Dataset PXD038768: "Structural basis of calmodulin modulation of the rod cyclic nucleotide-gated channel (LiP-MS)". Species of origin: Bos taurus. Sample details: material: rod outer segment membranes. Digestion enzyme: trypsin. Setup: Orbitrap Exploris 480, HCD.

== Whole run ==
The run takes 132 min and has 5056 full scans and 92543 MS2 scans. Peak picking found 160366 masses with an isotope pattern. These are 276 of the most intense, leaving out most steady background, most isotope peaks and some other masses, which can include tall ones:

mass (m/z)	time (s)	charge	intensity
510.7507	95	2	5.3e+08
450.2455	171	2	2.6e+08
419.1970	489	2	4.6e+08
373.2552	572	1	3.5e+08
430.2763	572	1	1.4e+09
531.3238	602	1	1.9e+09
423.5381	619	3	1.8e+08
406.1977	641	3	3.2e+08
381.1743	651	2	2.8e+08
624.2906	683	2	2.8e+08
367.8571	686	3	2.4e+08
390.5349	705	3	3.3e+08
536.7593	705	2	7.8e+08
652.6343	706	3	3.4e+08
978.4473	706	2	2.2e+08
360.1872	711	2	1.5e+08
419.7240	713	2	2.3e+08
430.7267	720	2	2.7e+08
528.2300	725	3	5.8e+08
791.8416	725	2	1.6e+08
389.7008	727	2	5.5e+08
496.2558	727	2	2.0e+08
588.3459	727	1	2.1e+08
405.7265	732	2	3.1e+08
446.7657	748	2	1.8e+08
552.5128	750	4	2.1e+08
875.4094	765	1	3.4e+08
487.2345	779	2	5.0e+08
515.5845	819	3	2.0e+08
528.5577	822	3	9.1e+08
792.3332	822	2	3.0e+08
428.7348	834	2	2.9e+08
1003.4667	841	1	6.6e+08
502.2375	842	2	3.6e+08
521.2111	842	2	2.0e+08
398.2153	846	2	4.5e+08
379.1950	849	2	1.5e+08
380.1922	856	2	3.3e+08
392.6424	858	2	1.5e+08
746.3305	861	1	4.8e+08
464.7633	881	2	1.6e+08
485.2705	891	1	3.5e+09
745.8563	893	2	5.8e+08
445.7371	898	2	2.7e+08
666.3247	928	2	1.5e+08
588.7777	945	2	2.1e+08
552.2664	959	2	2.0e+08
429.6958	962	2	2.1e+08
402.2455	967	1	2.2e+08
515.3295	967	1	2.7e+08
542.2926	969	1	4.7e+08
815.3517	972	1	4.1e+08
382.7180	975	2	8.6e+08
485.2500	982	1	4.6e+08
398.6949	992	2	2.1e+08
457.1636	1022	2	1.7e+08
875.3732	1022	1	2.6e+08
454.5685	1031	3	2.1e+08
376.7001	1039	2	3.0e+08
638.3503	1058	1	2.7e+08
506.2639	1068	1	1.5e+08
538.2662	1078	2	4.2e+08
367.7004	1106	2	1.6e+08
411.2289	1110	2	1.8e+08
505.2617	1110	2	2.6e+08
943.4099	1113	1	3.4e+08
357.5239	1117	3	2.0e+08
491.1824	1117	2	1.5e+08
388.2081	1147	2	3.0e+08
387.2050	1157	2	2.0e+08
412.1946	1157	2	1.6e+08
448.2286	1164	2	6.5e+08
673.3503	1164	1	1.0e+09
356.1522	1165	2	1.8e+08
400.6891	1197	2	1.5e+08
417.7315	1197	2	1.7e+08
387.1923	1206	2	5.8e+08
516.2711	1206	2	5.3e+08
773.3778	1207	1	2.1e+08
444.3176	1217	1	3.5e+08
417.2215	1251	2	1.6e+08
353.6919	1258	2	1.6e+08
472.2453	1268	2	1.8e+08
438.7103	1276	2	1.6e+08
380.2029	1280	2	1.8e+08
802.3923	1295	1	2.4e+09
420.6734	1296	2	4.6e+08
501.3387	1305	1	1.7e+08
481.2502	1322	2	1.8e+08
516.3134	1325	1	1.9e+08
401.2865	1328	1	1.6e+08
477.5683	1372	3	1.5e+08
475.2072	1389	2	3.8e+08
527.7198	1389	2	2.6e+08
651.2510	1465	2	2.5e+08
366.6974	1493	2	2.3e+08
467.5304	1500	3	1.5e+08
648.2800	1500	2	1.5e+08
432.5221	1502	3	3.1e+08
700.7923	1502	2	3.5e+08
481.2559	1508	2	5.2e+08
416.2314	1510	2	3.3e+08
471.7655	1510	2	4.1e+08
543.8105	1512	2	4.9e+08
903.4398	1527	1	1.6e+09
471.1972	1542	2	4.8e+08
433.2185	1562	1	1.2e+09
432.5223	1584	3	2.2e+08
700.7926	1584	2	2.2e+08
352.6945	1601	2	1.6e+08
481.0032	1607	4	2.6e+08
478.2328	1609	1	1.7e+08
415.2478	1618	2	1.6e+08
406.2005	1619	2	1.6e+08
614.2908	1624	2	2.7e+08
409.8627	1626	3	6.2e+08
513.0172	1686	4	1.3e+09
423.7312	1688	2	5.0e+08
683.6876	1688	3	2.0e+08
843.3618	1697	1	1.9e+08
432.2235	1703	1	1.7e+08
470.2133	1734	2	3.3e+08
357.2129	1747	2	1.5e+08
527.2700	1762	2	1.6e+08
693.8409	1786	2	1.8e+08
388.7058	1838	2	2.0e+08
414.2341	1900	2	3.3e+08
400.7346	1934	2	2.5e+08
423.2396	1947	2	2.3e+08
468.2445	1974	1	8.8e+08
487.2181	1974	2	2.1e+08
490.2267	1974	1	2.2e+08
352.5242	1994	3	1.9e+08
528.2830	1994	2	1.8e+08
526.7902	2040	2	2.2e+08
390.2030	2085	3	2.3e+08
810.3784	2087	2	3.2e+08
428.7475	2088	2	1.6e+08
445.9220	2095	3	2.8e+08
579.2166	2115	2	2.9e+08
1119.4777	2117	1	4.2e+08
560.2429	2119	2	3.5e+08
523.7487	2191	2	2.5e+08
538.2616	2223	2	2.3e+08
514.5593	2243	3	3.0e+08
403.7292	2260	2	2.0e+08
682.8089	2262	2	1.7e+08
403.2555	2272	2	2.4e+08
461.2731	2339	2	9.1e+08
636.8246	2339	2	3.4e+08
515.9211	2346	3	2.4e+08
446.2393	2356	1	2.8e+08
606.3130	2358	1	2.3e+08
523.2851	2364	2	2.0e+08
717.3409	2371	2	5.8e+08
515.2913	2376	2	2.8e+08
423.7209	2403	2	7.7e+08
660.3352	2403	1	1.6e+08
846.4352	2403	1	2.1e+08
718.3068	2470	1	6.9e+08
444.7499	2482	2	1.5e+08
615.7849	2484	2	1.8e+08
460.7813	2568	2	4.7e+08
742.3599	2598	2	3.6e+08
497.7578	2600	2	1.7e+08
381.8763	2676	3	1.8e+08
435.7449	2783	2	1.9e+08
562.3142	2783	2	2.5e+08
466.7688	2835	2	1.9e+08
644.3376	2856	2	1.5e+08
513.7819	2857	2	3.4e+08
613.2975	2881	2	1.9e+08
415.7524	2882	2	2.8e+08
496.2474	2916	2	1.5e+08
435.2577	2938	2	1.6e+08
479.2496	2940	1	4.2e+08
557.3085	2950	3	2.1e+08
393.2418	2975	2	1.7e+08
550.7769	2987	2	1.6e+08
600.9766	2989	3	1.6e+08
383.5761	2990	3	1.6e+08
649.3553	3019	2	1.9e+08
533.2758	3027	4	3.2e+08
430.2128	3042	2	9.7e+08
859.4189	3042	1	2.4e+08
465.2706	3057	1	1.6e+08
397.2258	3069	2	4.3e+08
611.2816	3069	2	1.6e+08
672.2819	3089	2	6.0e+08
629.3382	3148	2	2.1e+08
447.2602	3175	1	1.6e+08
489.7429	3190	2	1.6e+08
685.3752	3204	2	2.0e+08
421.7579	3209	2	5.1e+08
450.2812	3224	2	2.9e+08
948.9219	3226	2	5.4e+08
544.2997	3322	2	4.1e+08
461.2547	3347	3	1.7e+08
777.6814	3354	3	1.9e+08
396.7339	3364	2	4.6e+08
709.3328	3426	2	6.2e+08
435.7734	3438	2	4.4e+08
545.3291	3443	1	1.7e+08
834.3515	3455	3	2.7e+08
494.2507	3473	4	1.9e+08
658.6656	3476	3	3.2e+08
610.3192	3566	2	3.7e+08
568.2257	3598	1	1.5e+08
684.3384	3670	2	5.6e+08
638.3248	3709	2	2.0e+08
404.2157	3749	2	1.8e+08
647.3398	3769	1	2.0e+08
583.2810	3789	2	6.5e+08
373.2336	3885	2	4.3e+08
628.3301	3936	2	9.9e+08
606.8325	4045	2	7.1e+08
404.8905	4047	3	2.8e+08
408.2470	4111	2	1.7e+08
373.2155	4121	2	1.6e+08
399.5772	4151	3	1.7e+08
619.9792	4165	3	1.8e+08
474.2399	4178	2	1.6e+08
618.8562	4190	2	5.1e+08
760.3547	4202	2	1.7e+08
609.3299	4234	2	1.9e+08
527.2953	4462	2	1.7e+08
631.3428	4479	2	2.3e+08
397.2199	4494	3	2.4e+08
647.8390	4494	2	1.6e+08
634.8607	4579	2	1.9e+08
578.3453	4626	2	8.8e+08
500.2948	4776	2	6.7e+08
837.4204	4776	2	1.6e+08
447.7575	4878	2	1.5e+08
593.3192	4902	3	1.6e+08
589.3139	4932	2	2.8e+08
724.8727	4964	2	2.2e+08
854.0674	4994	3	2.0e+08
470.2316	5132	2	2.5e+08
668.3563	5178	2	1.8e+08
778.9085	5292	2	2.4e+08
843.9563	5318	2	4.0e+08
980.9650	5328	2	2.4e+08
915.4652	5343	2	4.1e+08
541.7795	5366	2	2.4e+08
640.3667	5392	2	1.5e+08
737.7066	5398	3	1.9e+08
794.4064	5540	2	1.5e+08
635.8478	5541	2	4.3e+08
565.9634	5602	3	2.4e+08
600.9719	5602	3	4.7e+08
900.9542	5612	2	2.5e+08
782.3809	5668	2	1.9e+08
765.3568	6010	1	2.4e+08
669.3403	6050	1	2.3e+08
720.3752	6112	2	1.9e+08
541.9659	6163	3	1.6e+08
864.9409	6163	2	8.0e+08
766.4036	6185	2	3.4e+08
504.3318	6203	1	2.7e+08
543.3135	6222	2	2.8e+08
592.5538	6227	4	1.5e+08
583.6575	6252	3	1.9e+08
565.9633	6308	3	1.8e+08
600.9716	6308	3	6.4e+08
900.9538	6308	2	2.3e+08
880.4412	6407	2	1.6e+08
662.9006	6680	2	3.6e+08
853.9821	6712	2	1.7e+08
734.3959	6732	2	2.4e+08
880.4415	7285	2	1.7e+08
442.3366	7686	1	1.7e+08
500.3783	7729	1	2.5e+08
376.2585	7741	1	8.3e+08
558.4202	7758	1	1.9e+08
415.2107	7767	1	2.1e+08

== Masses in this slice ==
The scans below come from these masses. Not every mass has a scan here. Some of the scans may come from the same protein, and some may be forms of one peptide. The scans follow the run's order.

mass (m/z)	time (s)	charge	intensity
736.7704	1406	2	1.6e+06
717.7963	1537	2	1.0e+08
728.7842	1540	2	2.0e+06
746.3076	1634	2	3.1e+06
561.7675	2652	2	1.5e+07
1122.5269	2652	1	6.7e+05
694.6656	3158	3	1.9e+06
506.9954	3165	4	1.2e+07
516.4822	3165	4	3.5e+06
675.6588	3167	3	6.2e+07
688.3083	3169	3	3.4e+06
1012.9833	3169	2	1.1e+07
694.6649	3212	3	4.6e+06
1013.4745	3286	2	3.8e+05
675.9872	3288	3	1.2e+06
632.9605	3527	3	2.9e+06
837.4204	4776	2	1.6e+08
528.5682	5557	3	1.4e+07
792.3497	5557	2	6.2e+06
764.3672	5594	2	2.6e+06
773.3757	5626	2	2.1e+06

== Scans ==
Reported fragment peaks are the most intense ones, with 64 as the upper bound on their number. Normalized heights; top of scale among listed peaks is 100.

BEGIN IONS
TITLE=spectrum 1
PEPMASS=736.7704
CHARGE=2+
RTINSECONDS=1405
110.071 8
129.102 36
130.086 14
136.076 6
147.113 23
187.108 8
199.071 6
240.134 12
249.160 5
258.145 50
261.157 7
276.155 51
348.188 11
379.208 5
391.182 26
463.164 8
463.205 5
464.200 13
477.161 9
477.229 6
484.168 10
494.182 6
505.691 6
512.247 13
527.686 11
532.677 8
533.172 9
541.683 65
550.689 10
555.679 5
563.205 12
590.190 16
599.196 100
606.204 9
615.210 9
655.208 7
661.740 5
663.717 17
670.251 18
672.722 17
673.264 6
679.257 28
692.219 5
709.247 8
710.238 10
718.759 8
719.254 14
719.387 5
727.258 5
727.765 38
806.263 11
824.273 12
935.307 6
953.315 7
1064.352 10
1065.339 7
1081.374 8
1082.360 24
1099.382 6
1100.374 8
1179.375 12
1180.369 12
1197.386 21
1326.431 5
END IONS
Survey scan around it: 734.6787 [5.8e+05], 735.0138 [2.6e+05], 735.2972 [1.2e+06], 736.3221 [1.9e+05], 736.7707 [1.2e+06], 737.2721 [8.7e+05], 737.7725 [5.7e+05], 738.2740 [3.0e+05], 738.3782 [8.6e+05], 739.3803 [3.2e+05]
Match: DGEQIENEEDEK with a calcium ion in place of two protons (+37.947 Da); the site is not settled
Assignment confidence: probable, 90%
Alternative assignments: none found
Source protein: Neural cell adhesion molecule 1 (NCAM1, P31836)
Ions assigned: y1-18 (129.102); y1-17 (130.086); y1 (147.113); y2-18 (258.145); y2 (276.155); y3 (391.182); y11-18^2+ (670.251); y11^2+ (679.257); b6-18 (692.219); precursor-18^2+ (727.765); b7-18 (806.263); b7 (824.273); b8-18 (935.307); b8 (953.315); b9-18 (1064.352); b9-17 (1065.339); b9 (1082.360); b10-18 (1179.375); b10-17 (1180.369); b10 (1197.386); b11 (1326.431)

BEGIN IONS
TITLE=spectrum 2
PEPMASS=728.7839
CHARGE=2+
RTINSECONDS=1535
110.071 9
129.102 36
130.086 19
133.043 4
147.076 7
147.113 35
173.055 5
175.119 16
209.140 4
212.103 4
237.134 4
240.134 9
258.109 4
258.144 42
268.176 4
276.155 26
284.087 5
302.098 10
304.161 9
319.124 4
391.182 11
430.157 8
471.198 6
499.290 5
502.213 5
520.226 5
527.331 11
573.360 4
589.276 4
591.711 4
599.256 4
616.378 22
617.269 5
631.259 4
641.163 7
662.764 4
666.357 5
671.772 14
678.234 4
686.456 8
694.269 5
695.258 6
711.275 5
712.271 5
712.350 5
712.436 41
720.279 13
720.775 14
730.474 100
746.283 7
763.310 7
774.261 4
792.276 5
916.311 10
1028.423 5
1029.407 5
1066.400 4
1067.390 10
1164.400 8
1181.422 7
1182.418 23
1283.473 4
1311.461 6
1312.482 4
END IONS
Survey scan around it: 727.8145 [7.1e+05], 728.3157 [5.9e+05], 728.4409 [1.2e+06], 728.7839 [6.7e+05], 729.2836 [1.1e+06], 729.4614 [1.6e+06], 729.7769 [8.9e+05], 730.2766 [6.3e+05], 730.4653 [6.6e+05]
Against scan 1, this peptide measures about 15.97 Da lighter. The peaks in common include that scan's y1, y2 and y3. Shifted by that mass: scan 1's b9 to 1066.400, b10 to 1181.422.
Match: DGEQIENEEDEK, carrying a sodium ion in place of a proton (+21.982 Da) at an undetermined site
Assignment confidence: probable, 90%
Alternative assignments: none found
Source protein: Neural cell adhesion molecule 1 (NCAM1, P31836)
Ions assigned: y1-18 (129.102); y1-17 (130.086); y1 (147.113); b2 (173.055); y2-18 (258.144); y2 (276.155); b3-18 (284.087); b3 (302.098); y3 (391.182); b4 (430.157); y4-18 (502.213); y4 (520.226); y5-18 (631.259); y11-17^2+ (662.764); b6 (694.269); precursor-17^2+ (720.279); precursor-17^2+ 13C (720.775); y6-17 (746.283); y6 (763.310); b9 (1066.400); b10-17 (1164.400); b10 (1181.422)

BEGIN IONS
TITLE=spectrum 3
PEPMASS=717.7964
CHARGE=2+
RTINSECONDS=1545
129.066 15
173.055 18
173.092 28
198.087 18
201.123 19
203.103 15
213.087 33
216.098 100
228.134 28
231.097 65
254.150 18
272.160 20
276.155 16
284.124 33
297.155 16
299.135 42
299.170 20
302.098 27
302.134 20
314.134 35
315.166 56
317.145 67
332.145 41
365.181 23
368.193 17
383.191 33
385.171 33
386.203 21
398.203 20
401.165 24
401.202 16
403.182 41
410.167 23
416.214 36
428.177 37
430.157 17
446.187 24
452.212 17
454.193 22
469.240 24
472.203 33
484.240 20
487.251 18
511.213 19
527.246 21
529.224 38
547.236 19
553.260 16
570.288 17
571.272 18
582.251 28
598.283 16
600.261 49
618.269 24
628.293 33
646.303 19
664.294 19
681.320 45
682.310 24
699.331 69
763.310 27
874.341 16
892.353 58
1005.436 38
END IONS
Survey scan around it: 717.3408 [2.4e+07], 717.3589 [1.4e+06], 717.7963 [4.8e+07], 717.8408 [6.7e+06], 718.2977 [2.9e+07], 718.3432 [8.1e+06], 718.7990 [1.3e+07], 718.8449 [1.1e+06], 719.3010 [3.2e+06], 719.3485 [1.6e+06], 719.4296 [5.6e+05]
Against scan 2, this peptide measures about 21.98 Da lighter. Recurring here: that scan's b2, b3, b4, y2 and y6.
Match: DGEQIENEEDEK
Assignment confidence: probable, 90%
Alternative assignments: none found
Source protein: Neural cell adhesion molecule 1 (NCAM1, P31836)
Ions assigned: b2 (173.055); y2 (276.155); b3 (302.098); b4 (430.157); y6 (763.310); y7-18 (874.341); y7 (892.353); y8 (1005.436)

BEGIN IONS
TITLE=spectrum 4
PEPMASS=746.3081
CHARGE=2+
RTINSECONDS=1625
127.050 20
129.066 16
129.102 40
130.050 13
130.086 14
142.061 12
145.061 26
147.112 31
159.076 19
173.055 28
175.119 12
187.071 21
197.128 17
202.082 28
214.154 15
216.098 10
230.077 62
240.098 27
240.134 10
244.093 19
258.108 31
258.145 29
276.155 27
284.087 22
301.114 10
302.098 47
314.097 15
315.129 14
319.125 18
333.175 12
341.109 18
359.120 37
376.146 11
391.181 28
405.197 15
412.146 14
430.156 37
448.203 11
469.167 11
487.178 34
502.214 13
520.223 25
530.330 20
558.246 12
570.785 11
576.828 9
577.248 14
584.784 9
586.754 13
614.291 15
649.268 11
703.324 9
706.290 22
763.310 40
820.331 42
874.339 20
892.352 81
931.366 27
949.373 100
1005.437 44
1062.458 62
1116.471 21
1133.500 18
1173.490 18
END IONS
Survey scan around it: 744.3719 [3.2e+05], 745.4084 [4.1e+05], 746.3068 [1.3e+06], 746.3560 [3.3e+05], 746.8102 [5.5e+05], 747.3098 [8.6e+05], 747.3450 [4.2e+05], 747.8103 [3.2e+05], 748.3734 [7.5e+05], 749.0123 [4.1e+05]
Relative to scan 3, the neutral mass is about 57.02 Da heavier. The peaks in common include that scan's y2, y6, y7 and y8. Moved by the same mass: that scan's b2 to 230.077, b3 to 359.120, b4 to 487.178.
Match: (cam)-DGEQIENEEDEK
Assignment confidence: favoured, 75%
Alternative assignments: D(cam)GEQIENEEDEK (outside chance, 10%)
These differ only in where the modification sits.
Source protein: Neural cell adhesion molecule 1 (NCAM1, P31836)
Ions assigned (best match): y1-18 (129.102); y1-17 (130.086); a1 (145.061); y1 (147.112); internal-GE-28 (159.076); b1 (173.055); internal-GE (187.071); a2 (202.082); internal-EN-28 (216.098); b2 (230.077); internal-EQ-18 (240.098); internal-EN (244.093); internal-EQ (258.108); y2-18 (258.145); y2 (276.155); internal-GEQ (315.129); b3-18 (341.109); b3 (359.120); y3 (391.181); b4-18 (469.167); b4 (487.178); y4-18 (502.214); y4 (520.223); y9-18^2+ (558.246); y5 (649.268); y6 (763.310); y7-18 (874.339); y7 (892.352); y8 (1005.437); y9-17 (1116.471); y9 (1133.500)

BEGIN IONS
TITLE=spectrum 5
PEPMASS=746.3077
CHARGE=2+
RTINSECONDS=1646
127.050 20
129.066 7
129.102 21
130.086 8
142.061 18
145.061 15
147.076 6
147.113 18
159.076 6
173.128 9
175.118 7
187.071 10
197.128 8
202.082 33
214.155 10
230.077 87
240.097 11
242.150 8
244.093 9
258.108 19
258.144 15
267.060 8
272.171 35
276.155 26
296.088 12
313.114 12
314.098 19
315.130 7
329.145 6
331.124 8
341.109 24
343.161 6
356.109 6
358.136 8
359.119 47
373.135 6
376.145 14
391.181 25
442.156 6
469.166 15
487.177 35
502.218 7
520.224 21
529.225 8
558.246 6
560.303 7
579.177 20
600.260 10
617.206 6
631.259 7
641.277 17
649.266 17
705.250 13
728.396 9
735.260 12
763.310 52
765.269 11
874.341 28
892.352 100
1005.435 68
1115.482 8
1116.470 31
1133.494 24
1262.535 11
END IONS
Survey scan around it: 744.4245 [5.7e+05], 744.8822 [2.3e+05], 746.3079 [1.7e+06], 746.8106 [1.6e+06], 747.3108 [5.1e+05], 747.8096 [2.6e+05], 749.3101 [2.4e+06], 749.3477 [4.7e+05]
Compared with scan 3, this peptide measures about 57.02 Da heavier. Recurring here: that scan's y2, y6, y7 and y8. Moved by the same mass: that scan's b2 to 230.077, b3 to 359.119, b4 to 487.177.
Match: (cam)-DGEQIENEEDEK
Assignment confidence: favoured, 70%
Alternative assignments: none found
Source protein: Neural cell adhesion molecule 1 (NCAM1, P31836), if the peptide is right
Ions assigned: y1-18 (129.102); y1-17 (130.086); a1 (145.061); y1 (147.113); internal-GE-28 (159.076); internal-GE (187.071); a2 (202.082); internal-QI-28 (214.155); b2 (230.077); internal-EQ-18 (240.097); internal-QI (242.150); internal-EN (244.093); internal-EQ (258.108); y2-18 (258.144); y2 (276.155); internal-GEQ (315.130); a3 (331.124); b3-18 (341.109); b3 (359.119); internal-ENE (373.135); y3 (391.181); b4-18 (469.166); b4 (487.177); y4-18 (502.218); y4 (520.224); y9-18^2+ (558.246); b5 (600.260); y5-18 (631.259); y5 (649.266); y6 (763.310); y7-18 (874.341); y7 (892.352); y8 (1005.435); y9-18 (1115.482); y9-17 (1116.470); y9 (1133.494); y10 (1262.535)

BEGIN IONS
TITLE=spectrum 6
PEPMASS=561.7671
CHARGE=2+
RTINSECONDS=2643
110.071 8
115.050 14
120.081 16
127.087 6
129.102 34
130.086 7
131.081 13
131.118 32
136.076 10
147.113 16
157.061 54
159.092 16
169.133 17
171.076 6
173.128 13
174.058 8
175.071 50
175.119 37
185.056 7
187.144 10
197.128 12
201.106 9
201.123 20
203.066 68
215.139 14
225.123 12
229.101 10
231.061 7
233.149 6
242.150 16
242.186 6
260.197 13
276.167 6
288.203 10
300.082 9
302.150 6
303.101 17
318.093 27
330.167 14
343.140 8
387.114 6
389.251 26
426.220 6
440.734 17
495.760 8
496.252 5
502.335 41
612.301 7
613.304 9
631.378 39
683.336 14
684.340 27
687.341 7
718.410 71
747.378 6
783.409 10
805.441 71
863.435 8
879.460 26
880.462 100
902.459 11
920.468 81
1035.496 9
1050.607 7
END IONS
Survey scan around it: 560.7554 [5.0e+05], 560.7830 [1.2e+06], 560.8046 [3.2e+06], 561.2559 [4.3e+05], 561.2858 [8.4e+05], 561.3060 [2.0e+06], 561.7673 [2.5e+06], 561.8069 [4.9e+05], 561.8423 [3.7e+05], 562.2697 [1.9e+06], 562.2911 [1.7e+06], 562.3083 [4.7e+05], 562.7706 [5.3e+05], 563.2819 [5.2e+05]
Match: SDDSSELTIR
Assignment confidence: secure, 99%
Alternative assignments: none found
Source protein: Neural cell adhesion molecule 1 (NCAM1, P31836)
Ions assigned: a2 (175.071); y1 (175.119); b2-18 (185.056); internal-LT-28 (187.144); internal-LT-18 (197.128); b2 (203.066); internal-LT (215.139); internal-DD (231.061); y2 (288.203); b3-18 (300.082); b3 (318.093); internal-SEL (330.167); b4-18 (387.114); y3 (389.251); y4 (502.335); y5 (631.378); y6 (718.410); y7 (805.441); y8-18 (902.459); y8 (920.468); y9 (1035.496)

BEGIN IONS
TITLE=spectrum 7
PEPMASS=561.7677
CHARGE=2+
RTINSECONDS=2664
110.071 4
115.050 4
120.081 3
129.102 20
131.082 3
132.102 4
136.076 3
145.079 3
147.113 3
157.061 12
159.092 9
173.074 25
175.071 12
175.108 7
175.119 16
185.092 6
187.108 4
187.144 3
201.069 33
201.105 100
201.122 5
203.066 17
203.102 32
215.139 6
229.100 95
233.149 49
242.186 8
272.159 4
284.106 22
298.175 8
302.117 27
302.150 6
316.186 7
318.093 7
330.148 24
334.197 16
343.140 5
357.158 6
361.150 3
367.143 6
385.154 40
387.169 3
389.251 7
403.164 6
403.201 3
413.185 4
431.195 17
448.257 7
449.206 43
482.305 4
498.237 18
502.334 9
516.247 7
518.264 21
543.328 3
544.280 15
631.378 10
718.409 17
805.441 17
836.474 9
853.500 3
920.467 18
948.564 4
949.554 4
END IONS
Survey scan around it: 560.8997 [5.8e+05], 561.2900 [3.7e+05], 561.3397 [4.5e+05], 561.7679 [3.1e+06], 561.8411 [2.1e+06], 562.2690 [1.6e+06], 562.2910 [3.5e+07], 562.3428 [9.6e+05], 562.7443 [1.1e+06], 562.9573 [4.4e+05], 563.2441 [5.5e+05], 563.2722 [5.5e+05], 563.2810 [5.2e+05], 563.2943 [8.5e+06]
Same precursor as scan 6 and at about the same time. The peaks in common include that scan's b3, y1, y3, y4, y5, y6, y7 and y8.
Match: SDDSSELTIR
Assignment confidence: probable, 90%
Alternative assignments: none found
Source protein: Neural cell adhesion molecule 1 (NCAM1, P31836)
Ions assigned: a2 (175.071); y1 (175.119); b2 (203.066); b3 (318.093); y3 (389.251); y4 (502.334); y5 (631.378); y6 (718.409); y7 (805.441); y8 (920.467)

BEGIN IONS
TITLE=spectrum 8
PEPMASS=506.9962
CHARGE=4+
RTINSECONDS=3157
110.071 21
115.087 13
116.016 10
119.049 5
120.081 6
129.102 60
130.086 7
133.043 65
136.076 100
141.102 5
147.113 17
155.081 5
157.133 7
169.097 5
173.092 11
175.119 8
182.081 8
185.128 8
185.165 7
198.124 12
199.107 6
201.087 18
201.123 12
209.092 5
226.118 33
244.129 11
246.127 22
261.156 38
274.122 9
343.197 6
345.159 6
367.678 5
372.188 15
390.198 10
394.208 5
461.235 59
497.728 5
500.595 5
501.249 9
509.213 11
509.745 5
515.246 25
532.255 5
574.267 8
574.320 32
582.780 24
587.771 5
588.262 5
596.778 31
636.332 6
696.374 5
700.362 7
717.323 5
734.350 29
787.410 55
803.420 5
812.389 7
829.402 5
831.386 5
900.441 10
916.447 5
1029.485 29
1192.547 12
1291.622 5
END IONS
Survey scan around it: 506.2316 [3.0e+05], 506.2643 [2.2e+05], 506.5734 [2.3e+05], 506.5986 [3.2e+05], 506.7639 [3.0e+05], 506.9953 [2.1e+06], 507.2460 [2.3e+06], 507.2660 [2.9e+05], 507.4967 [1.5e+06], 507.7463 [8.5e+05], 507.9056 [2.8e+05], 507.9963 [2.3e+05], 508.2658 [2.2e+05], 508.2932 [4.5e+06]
Match: KVDKNDEAEYVC(cam)IAENK
Assignment confidence: secure, 99%
Alternative assignments: none found
Source protein: Neural cell adhesion molecule 1 (NCAM1, P31836)
Ions assigned: y1-18 (129.102); y1-17 (130.086); imm C(cam) (133.043); imm Y (136.076); y1 (147.113); internal-IA-28 (157.133); internal-EA-28 (173.092); internal-IA (185.128); internal-EA (201.087); y2-17 (244.129); internal-C(cam)I-28 (246.127); y2 (261.156); internal-C(cam)I (274.122); b3 (343.197); internal-C(cam)IA (345.159); y6^2+ (367.678); y3-18 (372.188); y3 (390.198); y4 (461.235); b9^2+ (515.246); y5 (574.320); b10-18^2+ (587.771); b10-17^2+ (588.262); b10^2+ (596.778); b6 (700.362); y6-17 (717.323); y6 (734.350); b7 (829.402); b8 (900.441); b9 (1029.485); b10 (1192.547); b11 (1291.622)

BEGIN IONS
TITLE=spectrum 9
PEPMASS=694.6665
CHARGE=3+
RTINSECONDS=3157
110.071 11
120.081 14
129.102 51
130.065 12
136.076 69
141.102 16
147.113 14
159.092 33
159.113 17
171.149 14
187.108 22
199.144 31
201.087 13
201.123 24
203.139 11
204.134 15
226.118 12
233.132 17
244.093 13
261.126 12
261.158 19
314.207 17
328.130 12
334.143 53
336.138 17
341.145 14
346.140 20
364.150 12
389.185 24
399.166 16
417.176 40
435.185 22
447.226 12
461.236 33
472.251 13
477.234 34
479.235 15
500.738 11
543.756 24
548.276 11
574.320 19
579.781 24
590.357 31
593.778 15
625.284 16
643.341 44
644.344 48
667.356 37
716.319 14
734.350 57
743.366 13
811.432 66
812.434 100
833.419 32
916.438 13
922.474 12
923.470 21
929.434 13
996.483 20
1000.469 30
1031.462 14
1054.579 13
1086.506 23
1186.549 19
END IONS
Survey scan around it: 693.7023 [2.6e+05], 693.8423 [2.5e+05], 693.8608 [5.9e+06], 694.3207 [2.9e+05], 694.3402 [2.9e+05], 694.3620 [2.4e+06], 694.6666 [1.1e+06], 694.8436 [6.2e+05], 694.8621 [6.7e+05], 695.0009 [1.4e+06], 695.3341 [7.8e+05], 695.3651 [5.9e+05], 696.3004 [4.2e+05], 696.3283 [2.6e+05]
Match: KVDK(cam)NDEAEYVC(cam)IAENK
Assignment confidence: outside chance, 20%
Alternative assignments: KVD(cam)KNDEAEYVC(cam)IAENK (outside chance, 15%); KVDKND(cam)EAEYVC(cam)IAENK (outside chance, 15%); KVDKNDE(cam)AEYVC(cam)IAENK (outside chance, 10%)
These differ only in where the modification sits.
Source protein: Neural cell adhesion molecule 1 (NCAM1, P31836), if the peptide is right
Ions assigned (best match): y1-18 (129.102); imm Y (136.076); y1 (147.113); y2 (261.158); internal-AEY-18 (346.140); internal-AEY (364.150); y4 (461.236); b8^2+ (479.235); b9^2+ (543.756); y5 (574.320); b10^2+ (625.284); y6 (734.350); y7 (833.419); y8 (996.483); b9 (1086.506)

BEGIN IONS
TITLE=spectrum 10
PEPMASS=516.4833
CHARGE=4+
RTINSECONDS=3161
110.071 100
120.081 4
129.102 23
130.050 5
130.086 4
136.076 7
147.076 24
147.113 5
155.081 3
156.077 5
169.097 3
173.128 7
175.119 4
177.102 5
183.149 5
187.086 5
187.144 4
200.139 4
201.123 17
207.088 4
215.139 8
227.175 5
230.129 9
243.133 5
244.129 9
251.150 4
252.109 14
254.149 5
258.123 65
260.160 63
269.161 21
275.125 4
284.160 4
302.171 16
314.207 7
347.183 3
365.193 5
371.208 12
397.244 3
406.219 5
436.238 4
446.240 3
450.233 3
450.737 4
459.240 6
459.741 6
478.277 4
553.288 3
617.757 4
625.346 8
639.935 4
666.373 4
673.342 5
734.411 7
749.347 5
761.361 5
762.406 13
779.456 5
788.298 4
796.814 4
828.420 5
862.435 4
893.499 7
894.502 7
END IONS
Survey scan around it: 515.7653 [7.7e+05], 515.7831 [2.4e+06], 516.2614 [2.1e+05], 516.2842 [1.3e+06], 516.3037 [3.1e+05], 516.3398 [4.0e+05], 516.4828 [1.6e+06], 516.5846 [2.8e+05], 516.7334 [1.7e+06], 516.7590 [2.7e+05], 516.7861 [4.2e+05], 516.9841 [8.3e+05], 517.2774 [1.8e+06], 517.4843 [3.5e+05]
Match: no peptide assigned

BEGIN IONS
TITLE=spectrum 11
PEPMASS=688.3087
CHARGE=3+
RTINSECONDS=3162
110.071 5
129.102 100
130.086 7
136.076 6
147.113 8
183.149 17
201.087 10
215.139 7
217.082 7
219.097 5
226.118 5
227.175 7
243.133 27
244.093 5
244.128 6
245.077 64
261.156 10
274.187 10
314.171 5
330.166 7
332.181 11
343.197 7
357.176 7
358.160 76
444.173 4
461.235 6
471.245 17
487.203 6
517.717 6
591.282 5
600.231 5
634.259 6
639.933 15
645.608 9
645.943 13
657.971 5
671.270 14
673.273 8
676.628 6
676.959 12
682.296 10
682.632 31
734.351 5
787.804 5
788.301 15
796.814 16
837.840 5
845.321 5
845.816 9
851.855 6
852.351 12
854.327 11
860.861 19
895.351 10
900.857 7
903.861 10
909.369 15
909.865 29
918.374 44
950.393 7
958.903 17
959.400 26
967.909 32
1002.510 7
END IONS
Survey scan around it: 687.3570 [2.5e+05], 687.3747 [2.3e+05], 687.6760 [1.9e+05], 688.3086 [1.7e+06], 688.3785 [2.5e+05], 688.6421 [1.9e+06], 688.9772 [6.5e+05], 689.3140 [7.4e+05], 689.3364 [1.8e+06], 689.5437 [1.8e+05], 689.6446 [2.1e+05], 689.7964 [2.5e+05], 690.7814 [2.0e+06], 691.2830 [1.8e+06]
Relative to scan 8, the neutral mass is about 37.95 Da heavier. Recurring here: that scan's b3, y1, y2, y4 and y6.
Match: KVDKNDEAEYVC(cam)IAENK with a potassium ion in place of a proton (+37.956 Da) (unlocalised)
Assignment confidence: probable, 90%
Alternative assignments: none found
Source protein: Neural cell adhesion molecule 1 (NCAM1, P31836)
Ions assigned: y1-18 (129.102); y1-17 (130.086); imm Y (136.076); y1 (147.113); y2-17 (244.128); y2 (261.156); internal-IAE (314.171); b3 (343.197); y4 (461.235); y16^3+ (645.608); y16^3+ 13C (645.943); y11-18^2+ (673.273); precursor-17^3+ (682.632); y6 (734.351); y13-18^2+ (787.804); y13-17^2+ (788.301); y13^2+ (796.814); y14-18^2+ (851.855); y14-17^2+ (852.351); y14^2+ (860.861); y15-18^2+ (909.369); y15-17^2+ (909.865); y15^2+ (918.374); b16-17^2+ (950.393); b16^2+ (958.903); y16-17^2+ (959.400); y16^2+ (967.909)

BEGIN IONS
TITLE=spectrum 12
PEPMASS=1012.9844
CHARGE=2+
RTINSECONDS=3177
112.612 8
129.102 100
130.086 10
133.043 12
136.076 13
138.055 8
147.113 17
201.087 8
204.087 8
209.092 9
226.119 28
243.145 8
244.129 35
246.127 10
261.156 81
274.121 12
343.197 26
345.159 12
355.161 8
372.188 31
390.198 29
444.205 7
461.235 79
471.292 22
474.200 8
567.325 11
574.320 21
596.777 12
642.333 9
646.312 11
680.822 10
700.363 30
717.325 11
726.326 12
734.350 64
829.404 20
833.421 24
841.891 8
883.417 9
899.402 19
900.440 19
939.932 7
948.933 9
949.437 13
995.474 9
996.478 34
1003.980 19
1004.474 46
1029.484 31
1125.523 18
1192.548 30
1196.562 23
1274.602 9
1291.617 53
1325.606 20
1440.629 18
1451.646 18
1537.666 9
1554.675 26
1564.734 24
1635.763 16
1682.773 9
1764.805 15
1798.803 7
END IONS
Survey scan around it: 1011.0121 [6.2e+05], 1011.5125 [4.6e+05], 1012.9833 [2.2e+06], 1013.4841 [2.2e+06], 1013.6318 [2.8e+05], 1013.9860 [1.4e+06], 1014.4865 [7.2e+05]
The same neutral mass as scan 8, at another charge and at about the same time. The peaks in common include scan 8's b10^2+, b11, y1, y2, y3, y4, y5 and y6.
Match: KVDKNDEAEYVC(cam)IAENK
Assignment confidence: secure, 99%
Alternative assignments: none found
Source protein: Neural cell adhesion molecule 1 (NCAM1, P31836)
Ions assigned: y1-18 (129.102); y1-17 (130.086); imm C(cam) (133.043); imm Y (136.076); y1 (147.113); internal-EA (201.087); y2-18 (243.145); y2-17 (244.129); internal-C(cam)I-28 (246.127); y2 (261.156); internal-C(cam)I (274.121); b3 (343.197); internal-C(cam)IA (345.159); y3-18 (372.188); y3 (390.198); y4-17 (444.205); y4 (461.235); b4 (471.292); internal-C(cam)IAE (474.200); b5-18 (567.325); y5 (574.320); b10^2+ (596.777); b11^2+ (646.312); b6 (700.363); y6-17 (717.325); b12^2+ (726.326); y6 (734.350); b7 (829.404); y7 (833.421); y14^2+ (841.891); b8-17 (883.417); y15^2+ (899.402); b8 (900.440); b16^2+ (939.932); y16^2+ (948.933); y16^2+ 13C (949.437); y8 (996.478); precursor-18^2+ (1003.980); precursor-17^2+ (1004.474); b9 (1029.484); y9 (1125.523); b10 (1192.548); y10 (1196.562); b11 (1291.617); y11 (1325.606); y12 (1440.629); b12 (1451.646); y13 (1554.675); b13 (1564.734); b14 (1635.763); y14 (1682.773); b15 (1764.805)

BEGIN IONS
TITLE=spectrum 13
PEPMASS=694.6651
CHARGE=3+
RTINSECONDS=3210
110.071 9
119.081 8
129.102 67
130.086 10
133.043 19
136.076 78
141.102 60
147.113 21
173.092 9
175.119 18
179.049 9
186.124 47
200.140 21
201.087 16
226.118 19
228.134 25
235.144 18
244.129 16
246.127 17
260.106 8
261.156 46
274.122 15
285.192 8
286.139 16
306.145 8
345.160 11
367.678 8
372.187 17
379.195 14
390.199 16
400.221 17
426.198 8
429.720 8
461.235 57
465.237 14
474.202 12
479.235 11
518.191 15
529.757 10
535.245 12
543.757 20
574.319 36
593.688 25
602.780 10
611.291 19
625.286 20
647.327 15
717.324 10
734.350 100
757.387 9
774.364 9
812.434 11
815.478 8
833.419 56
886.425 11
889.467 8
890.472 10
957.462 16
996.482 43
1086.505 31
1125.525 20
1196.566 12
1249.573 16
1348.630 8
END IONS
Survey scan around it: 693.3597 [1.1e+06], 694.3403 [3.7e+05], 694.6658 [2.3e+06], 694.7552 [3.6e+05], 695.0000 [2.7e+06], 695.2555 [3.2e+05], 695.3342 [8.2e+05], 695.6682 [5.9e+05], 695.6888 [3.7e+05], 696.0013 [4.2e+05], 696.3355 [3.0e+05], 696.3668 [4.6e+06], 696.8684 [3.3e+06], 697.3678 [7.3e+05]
Compared with scan 8, the neutral mass is about 57.02 Da heavier. Recurring here: that scan's y1, y2, y3, y4, y5, y6 and y6^2+. Shifted by that mass: that scan's b3 to 400.221, b6 to 757.387, b7 to 886.425, b8 to 957.462, b9 to 1086.505.
Match: (cam)-KVDKNDEAEYVC(cam)IAENK
Assignment confidence: favoured, 80%
Alternative assignments: K(cam)VDKNDEAEYVC(cam)IAENK (outside chance, 10%)
These differ only in where the modification sits.
Source protein: Neural cell adhesion molecule 1 (NCAM1, P31836)
Ions assigned (best match): y1-18 (129.102); y1-17 (130.086); imm C(cam) (133.043); imm Y (136.076); y1 (147.113); internal-EA-28 (173.092); b1 (186.124); internal-EA (201.087); y2-17 (244.129); internal-C(cam)I-28 (246.127); internal-VC(cam) (260.106); y2 (261.156); internal-C(cam)I (274.122); b2 (285.192); internal-C(cam)IA (345.160); y6^2+ (367.678); y3-18 (372.187); b6^2+ (379.195); y3 (390.199); b3 (400.221); y4 (461.235); internal-C(cam)IAE (474.202); b8^2+ (479.235); b9-17^2+ (535.245); b9^2+ (543.757); y5 (574.319); b10^2+ (625.286); y6-17 (717.324); y6 (734.350); b6 (757.387); y7 (833.419); b7 (886.425); b8 (957.462); y8 (996.482); b9 (1086.505); y9 (1125.525); y10 (1196.566); b10 (1249.573); b11 (1348.630)

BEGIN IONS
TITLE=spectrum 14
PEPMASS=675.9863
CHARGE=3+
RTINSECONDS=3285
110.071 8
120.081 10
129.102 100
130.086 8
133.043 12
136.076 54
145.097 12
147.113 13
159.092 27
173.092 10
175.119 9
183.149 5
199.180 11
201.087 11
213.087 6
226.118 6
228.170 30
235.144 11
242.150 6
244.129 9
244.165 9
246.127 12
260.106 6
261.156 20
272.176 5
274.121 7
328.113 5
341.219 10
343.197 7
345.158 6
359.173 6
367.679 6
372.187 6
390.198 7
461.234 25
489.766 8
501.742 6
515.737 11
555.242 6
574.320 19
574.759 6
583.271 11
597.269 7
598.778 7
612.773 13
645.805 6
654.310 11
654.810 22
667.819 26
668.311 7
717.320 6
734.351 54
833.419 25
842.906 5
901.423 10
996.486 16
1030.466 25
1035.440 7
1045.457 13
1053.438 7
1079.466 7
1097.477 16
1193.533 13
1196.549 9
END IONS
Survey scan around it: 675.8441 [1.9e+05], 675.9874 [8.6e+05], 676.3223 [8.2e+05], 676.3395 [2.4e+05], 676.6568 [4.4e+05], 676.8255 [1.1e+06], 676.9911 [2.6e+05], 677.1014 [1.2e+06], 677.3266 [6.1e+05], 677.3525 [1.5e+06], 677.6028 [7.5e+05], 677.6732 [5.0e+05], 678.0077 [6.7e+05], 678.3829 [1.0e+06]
Compared with scan 8, the neutral mass is about 0.98 Da heavier. Shared peaks include that scan's b3, y1, y2, y3, y4, y5, y6 and y6^2+. Moved by the same mass, divided by the ion's charge: scan 8's b8 to 901.423, b9 to 1030.466, b9^2+ to 515.737, b10 to 1193.533, b10^2+ to 597.269.
Match: KVDKN(deam)DEAEYVC(cam)IAENK
Assignment confidence: probable, 90%
Alternative assignments: none found
Source protein: Neural cell adhesion molecule 1 (NCAM1, P31836)
Ions assigned: y1-18 (129.102); y1-17 (130.086); imm C(cam) (133.043); imm Y (136.076); y1 (147.113); internal-EA-28 (173.092); internal-EA (201.087); b2 (228.170); y2-17 (244.129); internal-C(cam)I-28 (246.127); internal-VC(cam) (260.106); y2 (261.156); internal-C(cam)I (274.121); b3 (343.197); internal-C(cam)IA (345.158); y6^2+ (367.679); y3-18 (372.187); y3 (390.198); y4 (461.234); b9^2+ (515.737); y5 (574.320); b10^2+ (597.269); y10^2+ (598.778); y6-17 (717.320); y6 (734.351); y7 (833.419); b8 (901.423); y8 (996.486); b9 (1030.466); b10 (1193.533); y10 (1196.549)

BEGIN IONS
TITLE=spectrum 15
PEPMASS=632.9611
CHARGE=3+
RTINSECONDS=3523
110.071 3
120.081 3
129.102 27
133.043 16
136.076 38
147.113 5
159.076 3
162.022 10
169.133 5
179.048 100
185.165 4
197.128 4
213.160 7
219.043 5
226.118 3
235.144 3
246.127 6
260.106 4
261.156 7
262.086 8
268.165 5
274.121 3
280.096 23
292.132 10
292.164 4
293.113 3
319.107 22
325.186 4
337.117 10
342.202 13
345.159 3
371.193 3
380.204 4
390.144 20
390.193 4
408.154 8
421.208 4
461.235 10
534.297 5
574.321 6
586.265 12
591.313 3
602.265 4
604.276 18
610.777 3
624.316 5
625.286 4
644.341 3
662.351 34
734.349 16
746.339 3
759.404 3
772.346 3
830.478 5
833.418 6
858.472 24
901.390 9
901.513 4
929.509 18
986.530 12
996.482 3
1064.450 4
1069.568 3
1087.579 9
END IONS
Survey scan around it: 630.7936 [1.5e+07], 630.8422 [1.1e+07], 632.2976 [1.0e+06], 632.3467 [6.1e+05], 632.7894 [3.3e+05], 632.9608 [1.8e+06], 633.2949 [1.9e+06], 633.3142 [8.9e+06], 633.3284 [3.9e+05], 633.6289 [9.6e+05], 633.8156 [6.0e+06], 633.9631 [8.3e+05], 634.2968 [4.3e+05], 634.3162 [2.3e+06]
Compared with scan 12, this peptide measures about 128.09 Da lighter. Recurring here: that scan's y1, y2, y4, y5, y6, y7 and y8. Shifted by that mass: scan 12's b8 to 772.346 (b7 here), b9 to 901.390 (b8 here), b10 to 1064.450 (b9 here).
Match: VDKNDEAEYVC(cam)IAENK
Assignment confidence: secure, 99%
Alternative assignments: none found
Source protein: Neural cell adhesion molecule 1 (NCAM1, P31836)
Ions assigned: y1-18 (129.102); imm C(cam) (133.043); imm Y (136.076); y1 (147.113); y2 (261.156); b3-18 (325.186); y4 (461.235); y5 (574.321); y6 (734.349); b7 (772.346); y7 (833.418); b8 (901.390); y8 (996.482); b9 (1064.450)

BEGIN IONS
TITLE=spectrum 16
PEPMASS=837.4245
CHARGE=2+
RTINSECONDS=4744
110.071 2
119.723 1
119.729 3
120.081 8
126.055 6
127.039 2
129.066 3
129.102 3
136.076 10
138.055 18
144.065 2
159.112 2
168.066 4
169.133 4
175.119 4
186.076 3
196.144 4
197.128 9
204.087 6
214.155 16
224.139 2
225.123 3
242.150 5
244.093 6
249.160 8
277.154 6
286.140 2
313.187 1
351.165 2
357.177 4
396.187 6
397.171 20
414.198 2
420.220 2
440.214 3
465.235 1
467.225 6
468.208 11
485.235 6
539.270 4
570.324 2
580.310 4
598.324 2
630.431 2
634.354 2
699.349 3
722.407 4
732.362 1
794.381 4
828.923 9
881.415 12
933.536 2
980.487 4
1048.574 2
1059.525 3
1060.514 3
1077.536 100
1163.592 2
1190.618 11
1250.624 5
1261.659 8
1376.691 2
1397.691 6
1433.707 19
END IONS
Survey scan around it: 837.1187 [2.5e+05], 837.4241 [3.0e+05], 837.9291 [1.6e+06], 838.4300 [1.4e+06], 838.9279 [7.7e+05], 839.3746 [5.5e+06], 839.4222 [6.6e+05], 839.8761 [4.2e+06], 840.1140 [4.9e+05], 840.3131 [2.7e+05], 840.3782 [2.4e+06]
Match: YLFSDDSSELTIRK
Assignment confidence: probable, 90%
Alternative assignments: none found
Source protein: Neural cell adhesion molecule 1 (NCAM1, P31836)
Ions assigned: imm F (120.081); y1-18 (129.102); imm Y (136.076); a2 (249.160); b2 (277.154); y5 (630.431); y12^2+ (699.349); y8 (933.536); y10 (1163.592); y11 (1250.624); y12 (1397.691)

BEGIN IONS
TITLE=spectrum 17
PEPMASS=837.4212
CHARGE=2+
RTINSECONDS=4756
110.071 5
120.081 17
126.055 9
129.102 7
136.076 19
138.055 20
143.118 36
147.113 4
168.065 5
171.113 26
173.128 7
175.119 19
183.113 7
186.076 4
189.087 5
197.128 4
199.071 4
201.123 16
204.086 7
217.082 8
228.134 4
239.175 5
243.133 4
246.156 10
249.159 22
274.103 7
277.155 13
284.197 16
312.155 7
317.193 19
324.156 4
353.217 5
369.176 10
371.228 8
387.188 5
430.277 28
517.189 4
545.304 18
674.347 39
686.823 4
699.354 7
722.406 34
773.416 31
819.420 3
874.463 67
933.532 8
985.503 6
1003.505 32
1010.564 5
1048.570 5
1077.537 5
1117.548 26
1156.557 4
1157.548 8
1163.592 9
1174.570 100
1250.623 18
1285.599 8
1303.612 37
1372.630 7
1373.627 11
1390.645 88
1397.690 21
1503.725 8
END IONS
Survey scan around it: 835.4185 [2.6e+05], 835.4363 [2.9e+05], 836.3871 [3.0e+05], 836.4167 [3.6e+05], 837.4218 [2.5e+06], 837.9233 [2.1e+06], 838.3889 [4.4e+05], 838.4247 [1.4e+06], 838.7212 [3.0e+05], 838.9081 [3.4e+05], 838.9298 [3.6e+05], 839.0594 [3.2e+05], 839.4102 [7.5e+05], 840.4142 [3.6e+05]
The same precursor as scan 16 and at about the same time. Shared peaks include scan 16's b2, y8, y10, y11, y12 and y12^2+.
Match: YLFSDDSSELTIRK
Assignment confidence: probable, 90%
Alternative assignments: none found
Source protein: Neural cell adhesion molecule 1 (NCAM1, P31836)
Ions assigned: imm F (120.081); y1-18 (129.102); imm Y (136.076); y1 (147.113); a2 (249.159); b2 (277.155); y12^2+ (699.354); y8 (933.532); y9 (1048.570); y10 (1163.592); y11 (1250.623); y12 (1397.690)

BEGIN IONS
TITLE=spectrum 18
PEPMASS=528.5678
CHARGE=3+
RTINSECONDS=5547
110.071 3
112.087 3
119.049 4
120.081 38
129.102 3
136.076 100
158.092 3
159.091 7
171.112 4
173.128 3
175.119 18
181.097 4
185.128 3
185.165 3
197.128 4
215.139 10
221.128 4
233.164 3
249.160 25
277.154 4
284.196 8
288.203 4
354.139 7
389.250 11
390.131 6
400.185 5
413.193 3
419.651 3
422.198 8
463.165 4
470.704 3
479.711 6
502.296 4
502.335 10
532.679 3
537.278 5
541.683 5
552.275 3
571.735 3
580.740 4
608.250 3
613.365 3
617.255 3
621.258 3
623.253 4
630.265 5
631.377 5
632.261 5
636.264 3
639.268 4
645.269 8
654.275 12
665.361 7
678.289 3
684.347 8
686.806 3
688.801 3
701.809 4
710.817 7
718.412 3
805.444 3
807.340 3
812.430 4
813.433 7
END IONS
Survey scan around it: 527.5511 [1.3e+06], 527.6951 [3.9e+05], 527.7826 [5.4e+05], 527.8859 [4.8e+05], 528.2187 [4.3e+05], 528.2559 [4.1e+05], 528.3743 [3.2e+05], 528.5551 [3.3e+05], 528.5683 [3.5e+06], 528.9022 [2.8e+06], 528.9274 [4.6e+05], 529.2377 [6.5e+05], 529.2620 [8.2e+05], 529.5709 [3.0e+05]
Compared with scan 7, this peptide measures about 461.16 Da heavier. Recurring here: that scan's y1, y3, y4, y5, y6 and y7.
Match: YLFSDDSSELTIR with a calcium ion in place of two protons (+37.947 Da) (unlocalised)
Assignment confidence: probable, 90%
Alternative assignments: none found
Source protein: Neural cell adhesion molecule 1 (NCAM1, P31836)
Ions assigned: imm R-17 (112.087); imm F (120.081); imm Y (136.076); y1-17 (158.092); y1 (175.119); internal-LT-18 (197.128); internal-LT (215.139); a2 (249.160); b2 (277.154); y2 (288.203); y3 (389.250); y8-18^2+ (470.704); y8^2+ (479.711); y4 (502.335); y10-18^2+ (571.735); y10^2+ (580.740); y5-18 (613.365); y5 (631.377); y11-18^2+ (645.269); y11^2+ (654.275); y12-18^2+ (701.809); y12^2+ (710.817); y6 (718.412); y7 (805.444)

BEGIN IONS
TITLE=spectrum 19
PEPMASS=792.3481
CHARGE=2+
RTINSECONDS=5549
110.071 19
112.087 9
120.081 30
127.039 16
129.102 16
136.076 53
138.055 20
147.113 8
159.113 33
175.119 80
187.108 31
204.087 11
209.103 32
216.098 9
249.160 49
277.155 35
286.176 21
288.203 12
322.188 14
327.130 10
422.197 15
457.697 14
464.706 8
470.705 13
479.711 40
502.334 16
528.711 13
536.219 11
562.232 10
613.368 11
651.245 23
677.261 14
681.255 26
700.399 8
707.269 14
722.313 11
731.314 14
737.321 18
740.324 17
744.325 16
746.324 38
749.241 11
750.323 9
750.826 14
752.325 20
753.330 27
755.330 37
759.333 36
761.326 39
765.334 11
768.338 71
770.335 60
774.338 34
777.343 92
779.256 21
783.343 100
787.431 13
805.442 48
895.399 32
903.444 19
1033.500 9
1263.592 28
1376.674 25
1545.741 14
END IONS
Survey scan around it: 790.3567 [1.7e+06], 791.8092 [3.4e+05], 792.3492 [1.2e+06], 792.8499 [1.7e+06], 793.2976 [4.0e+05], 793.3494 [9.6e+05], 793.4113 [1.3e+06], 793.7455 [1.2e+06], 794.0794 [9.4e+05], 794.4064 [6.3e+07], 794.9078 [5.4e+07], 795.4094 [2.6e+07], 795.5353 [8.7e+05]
Match: YLFSDDSSELTIR and a calcium ion in place of two protons (+37.947 Da), position not fixed by the fragments
Assignment confidence: uncertain, 40%
Alternative assignments: none found
Source protein: Neural cell adhesion molecule 1 (NCAM1, P31836), if the peptide is right
Ions assigned: imm R-17 (112.087); imm F (120.081); imm Y (136.076); y1 (175.119); a2 (249.160); b2 (277.155); y2 (288.203); y4 (502.334); y9-17^2+ (528.711); y5-18 (613.368); y6-18 (700.399); b6 (779.256); precursor-18^2+ (783.343); y7-18 (787.431); y7 (805.442); y8-17 (903.444)

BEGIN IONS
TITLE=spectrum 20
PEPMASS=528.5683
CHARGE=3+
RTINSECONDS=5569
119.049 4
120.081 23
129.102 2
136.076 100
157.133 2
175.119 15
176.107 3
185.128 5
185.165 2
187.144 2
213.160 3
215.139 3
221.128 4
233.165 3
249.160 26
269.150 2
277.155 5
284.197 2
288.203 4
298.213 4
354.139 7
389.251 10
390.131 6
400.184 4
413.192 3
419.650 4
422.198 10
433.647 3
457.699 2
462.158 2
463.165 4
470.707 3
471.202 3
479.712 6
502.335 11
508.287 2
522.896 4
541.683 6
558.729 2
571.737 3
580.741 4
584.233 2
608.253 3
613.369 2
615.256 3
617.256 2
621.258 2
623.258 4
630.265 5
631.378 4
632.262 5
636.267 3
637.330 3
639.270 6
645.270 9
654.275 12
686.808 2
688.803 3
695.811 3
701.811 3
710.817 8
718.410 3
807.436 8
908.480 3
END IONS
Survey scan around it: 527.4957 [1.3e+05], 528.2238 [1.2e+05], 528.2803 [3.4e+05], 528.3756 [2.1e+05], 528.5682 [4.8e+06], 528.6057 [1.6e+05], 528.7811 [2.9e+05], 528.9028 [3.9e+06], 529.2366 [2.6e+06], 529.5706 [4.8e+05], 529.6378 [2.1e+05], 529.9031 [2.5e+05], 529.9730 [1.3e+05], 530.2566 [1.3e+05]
Same precursor as scan 18 and at about the same time. The peaks in common include that scan's y3, y4, y5, y6, y8^2+, y10^2+, y11^2+ and y12^2+.
Match: YLFSDDSSELTIR, carrying a calcium ion in place of two protons (+37.947 Da) at an undetermined site
Assignment confidence: probable, 90%
Alternative assignments: none found
Source protein: Neural cell adhesion molecule 1 (NCAM1, P31836)
Ions assigned: imm F (120.081); imm Y (136.076); y1 (175.119); internal-LT-28 (187.144); internal-LT (215.139); a2 (249.160); b2 (277.155); y2 (288.203); y3 (389.251); y8-18^2+ (470.707); y8-17^2+ (471.202); y8^2+ (479.712); y4 (502.335); precursor-17^3+ (522.896); y10-18^2+ (571.737); y10^2+ (580.741); y5-18 (613.369); y5 (631.378); y11-18^2+ (645.270); y11^2+ (654.275); y12-18^2+ (701.811); y12^2+ (710.817); y6 (718.410)

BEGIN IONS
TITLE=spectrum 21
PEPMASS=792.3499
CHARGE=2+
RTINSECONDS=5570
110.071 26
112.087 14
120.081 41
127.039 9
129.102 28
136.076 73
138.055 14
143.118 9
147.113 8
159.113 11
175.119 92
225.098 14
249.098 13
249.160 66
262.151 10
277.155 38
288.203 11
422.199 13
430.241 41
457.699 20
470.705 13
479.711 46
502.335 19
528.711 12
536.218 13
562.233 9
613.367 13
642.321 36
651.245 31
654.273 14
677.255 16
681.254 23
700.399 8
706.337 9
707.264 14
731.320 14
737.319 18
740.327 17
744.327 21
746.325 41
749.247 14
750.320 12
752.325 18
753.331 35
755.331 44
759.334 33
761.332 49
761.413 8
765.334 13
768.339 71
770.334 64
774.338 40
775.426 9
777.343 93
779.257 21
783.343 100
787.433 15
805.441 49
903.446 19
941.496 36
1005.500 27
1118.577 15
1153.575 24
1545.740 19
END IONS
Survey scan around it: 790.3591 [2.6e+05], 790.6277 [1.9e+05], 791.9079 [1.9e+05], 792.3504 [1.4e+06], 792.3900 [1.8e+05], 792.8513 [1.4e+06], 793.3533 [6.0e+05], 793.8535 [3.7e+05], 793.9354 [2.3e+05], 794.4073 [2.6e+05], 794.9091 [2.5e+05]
Match: YLFSDDSSELTIR with a calcium ion in place of two protons (+37.947 Da); the site is not settled
Assignment confidence: uncertain, 40%
Alternative assignments: none found
Source protein: Neural cell adhesion molecule 1 (NCAM1, P31836), if the peptide is right
Ions assigned: imm R-17 (112.087); imm F (120.081); imm Y (136.076); y1 (175.119); a2 (249.160); b2 (277.155); y2 (288.203); y4 (502.335); y9-17^2+ (528.711); y5-18 (613.367); y11^2+ (654.273); y6-18 (700.399); b6 (779.257); precursor-18^2+ (783.343); y7-18 (787.433); y7 (805.441); y8-17 (903.446)

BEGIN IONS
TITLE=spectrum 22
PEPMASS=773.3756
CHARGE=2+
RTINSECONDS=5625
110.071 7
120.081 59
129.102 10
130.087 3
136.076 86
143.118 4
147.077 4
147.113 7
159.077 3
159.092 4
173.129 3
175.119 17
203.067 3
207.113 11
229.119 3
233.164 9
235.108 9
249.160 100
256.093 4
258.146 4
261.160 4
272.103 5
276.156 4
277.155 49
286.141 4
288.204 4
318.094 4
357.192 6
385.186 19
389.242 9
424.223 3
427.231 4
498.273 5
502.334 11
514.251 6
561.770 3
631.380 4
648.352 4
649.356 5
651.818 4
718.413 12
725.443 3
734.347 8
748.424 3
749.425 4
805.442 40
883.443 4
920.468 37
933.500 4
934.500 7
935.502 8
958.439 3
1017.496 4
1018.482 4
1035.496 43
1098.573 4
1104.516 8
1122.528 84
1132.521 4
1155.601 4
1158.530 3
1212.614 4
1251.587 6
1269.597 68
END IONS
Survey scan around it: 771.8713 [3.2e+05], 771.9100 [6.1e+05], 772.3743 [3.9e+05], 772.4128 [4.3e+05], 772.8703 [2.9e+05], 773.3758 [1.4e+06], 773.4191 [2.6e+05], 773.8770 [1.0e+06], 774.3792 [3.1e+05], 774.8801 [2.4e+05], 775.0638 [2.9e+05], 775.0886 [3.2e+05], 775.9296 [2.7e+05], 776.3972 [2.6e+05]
Relative to scan 18, this peptide measures about 37.94 Da lighter. Shared peaks include that scan's b2, y1, y2, y4, y5, y6 and y7. Shifted by that mass, divided by the ion's charge: scan 18's y10^2+ to 561.770.
Match: YLFSDDSSELTIR
Assignment confidence: secure, 99%
Alternative assignments: none found
Source protein: Neural cell adhesion molecule 1 (NCAM1, P31836)
Ions assigned: imm F (120.081); imm Y (136.076); y1 (175.119); internal-SD (203.067); internal-FS-28 (207.113); internal-LF-28 (233.164); internal-FS (235.108); a2 (249.160); internal-LF (261.160); b2 (277.155); y2 (288.204); internal-SDD (318.094); b3 (424.223); y4 (502.334); y10^2+ (561.770); y5 (631.380); y6 (718.413); y7 (805.442); y8 (920.468); y9 (1035.496); y10-18 (1104.516); y10 (1122.528); y11-18 (1251.587); y11 (1269.597)

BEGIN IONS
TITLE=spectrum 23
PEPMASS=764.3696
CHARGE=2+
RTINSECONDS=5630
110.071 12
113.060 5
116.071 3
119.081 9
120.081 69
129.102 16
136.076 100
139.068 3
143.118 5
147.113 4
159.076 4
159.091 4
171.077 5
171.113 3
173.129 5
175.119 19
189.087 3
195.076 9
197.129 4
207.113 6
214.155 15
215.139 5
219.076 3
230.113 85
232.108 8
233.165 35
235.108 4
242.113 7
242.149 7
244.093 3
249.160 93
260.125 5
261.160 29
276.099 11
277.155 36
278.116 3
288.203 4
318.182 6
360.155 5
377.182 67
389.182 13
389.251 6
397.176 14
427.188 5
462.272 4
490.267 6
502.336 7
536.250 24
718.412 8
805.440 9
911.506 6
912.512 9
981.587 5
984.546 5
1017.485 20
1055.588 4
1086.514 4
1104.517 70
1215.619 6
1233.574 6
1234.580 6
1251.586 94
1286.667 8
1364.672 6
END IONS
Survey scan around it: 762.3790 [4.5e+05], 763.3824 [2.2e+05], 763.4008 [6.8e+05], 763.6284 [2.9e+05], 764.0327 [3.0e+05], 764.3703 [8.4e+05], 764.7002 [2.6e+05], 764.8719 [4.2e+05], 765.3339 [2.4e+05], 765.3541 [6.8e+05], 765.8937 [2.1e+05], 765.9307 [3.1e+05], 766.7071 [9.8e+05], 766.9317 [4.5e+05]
Match: YLFSDD(-h2o)SSELTIR
Assignment confidence: uncertain, 45%
Alternative assignments: YLFSD(-h2o)DSSELTIR (uncertain, 45%)
These differ only in where the modification sits.
Source protein: Neural cell adhesion molecule 1 (NCAM1, P31836)
Ions assigned (best match): imm F (120.081); imm Y (136.076); y1 (175.119); internal-LT-18 (197.129); internal-FS-28 (207.113); internal-LT (215.139); internal-LF-28 (233.165); internal-FS (235.108); a2 (249.160); internal-LF (261.160); b2 (277.155); y2 (288.203); y3 (389.251); y4 (502.336); y6 (718.412); y7 (805.440); y9 (1017.485); y10-18 (1086.514); y10 (1104.517); y11-18 (1233.574); y11-18 13C (1234.580); y11 (1251.586); y12 (1364.672)

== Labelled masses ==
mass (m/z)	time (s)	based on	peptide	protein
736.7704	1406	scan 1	DGEQIENEEDEK, carrying a calcium ion in place of two protons (+37.947 Da) at an undetermined site	NCAM1
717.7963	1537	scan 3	DGEQIENEEDEK	NCAM1
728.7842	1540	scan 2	DGEQIENEEDEK with a sodium ion in place of a proton (+21.982 Da) (unlocalised)	NCAM1
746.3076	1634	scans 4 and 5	(cam)-DGEQIENEEDEK (site uncertain)	NCAM1
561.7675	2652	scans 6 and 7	SDDSSELTIR	NCAM1
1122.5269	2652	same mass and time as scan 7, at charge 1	SDDSSELTIR	NCAM1
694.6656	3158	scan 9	KVDK(cam)NDEAEYVC(cam)IAENK (only a guess)	NCAM1, if the peptide is right
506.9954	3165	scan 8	KVDKNDEAEYVC(cam)IAENK	NCAM1
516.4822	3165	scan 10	unassigned	-
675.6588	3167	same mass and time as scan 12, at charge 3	KVDKNDEAEYVC(cam)IAENK	NCAM1
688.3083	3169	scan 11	KVDKNDEAEYVC(cam)IAENK, carrying a potassium ion in place of a proton (+37.956 Da) at an undetermined site	NCAM1
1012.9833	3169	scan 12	KVDKNDEAEYVC(cam)IAENK	NCAM1
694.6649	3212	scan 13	(cam)-KVDKNDEAEYVC(cam)IAENK (site uncertain)	NCAM1
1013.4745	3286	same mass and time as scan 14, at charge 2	KVDKN(deam)DEAEYVC(cam)IAENK	NCAM1
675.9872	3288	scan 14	KVDKN(deam)DEAEYVC(cam)IAENK	NCAM1
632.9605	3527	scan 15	VDKNDEAEYVC(cam)IAENK	NCAM1
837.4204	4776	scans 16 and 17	YLFSDDSSELTIRK	NCAM1
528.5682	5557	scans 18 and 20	YLFSDDSSELTIR, carrying a calcium ion in place of two protons (+37.947 Da) at an undetermined site	NCAM1
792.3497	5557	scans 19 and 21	YLFSDDSSELTIR with a calcium ion in place of two protons (+37.947 Da); the site is not settled (only a guess)	NCAM1, if the peptide is right
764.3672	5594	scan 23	YLFSDD(-h2o)SSELTIR (site uncertain)	NCAM1
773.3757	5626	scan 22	YLFSDDSSELTIR	NCAM1

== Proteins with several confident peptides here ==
- Scans 1, 2, 3, 4, 6, 7, 8, 11, 12, 13, 14, 15, 16, 17, 18, 20, 22 and 23: 6 peptides of Neural cell adhesion molecule 1 (NCAM1, P31836). These scans cover residues 250-291 of its 853 residues. Scans 5, 9, 19 and 21 may belong here too.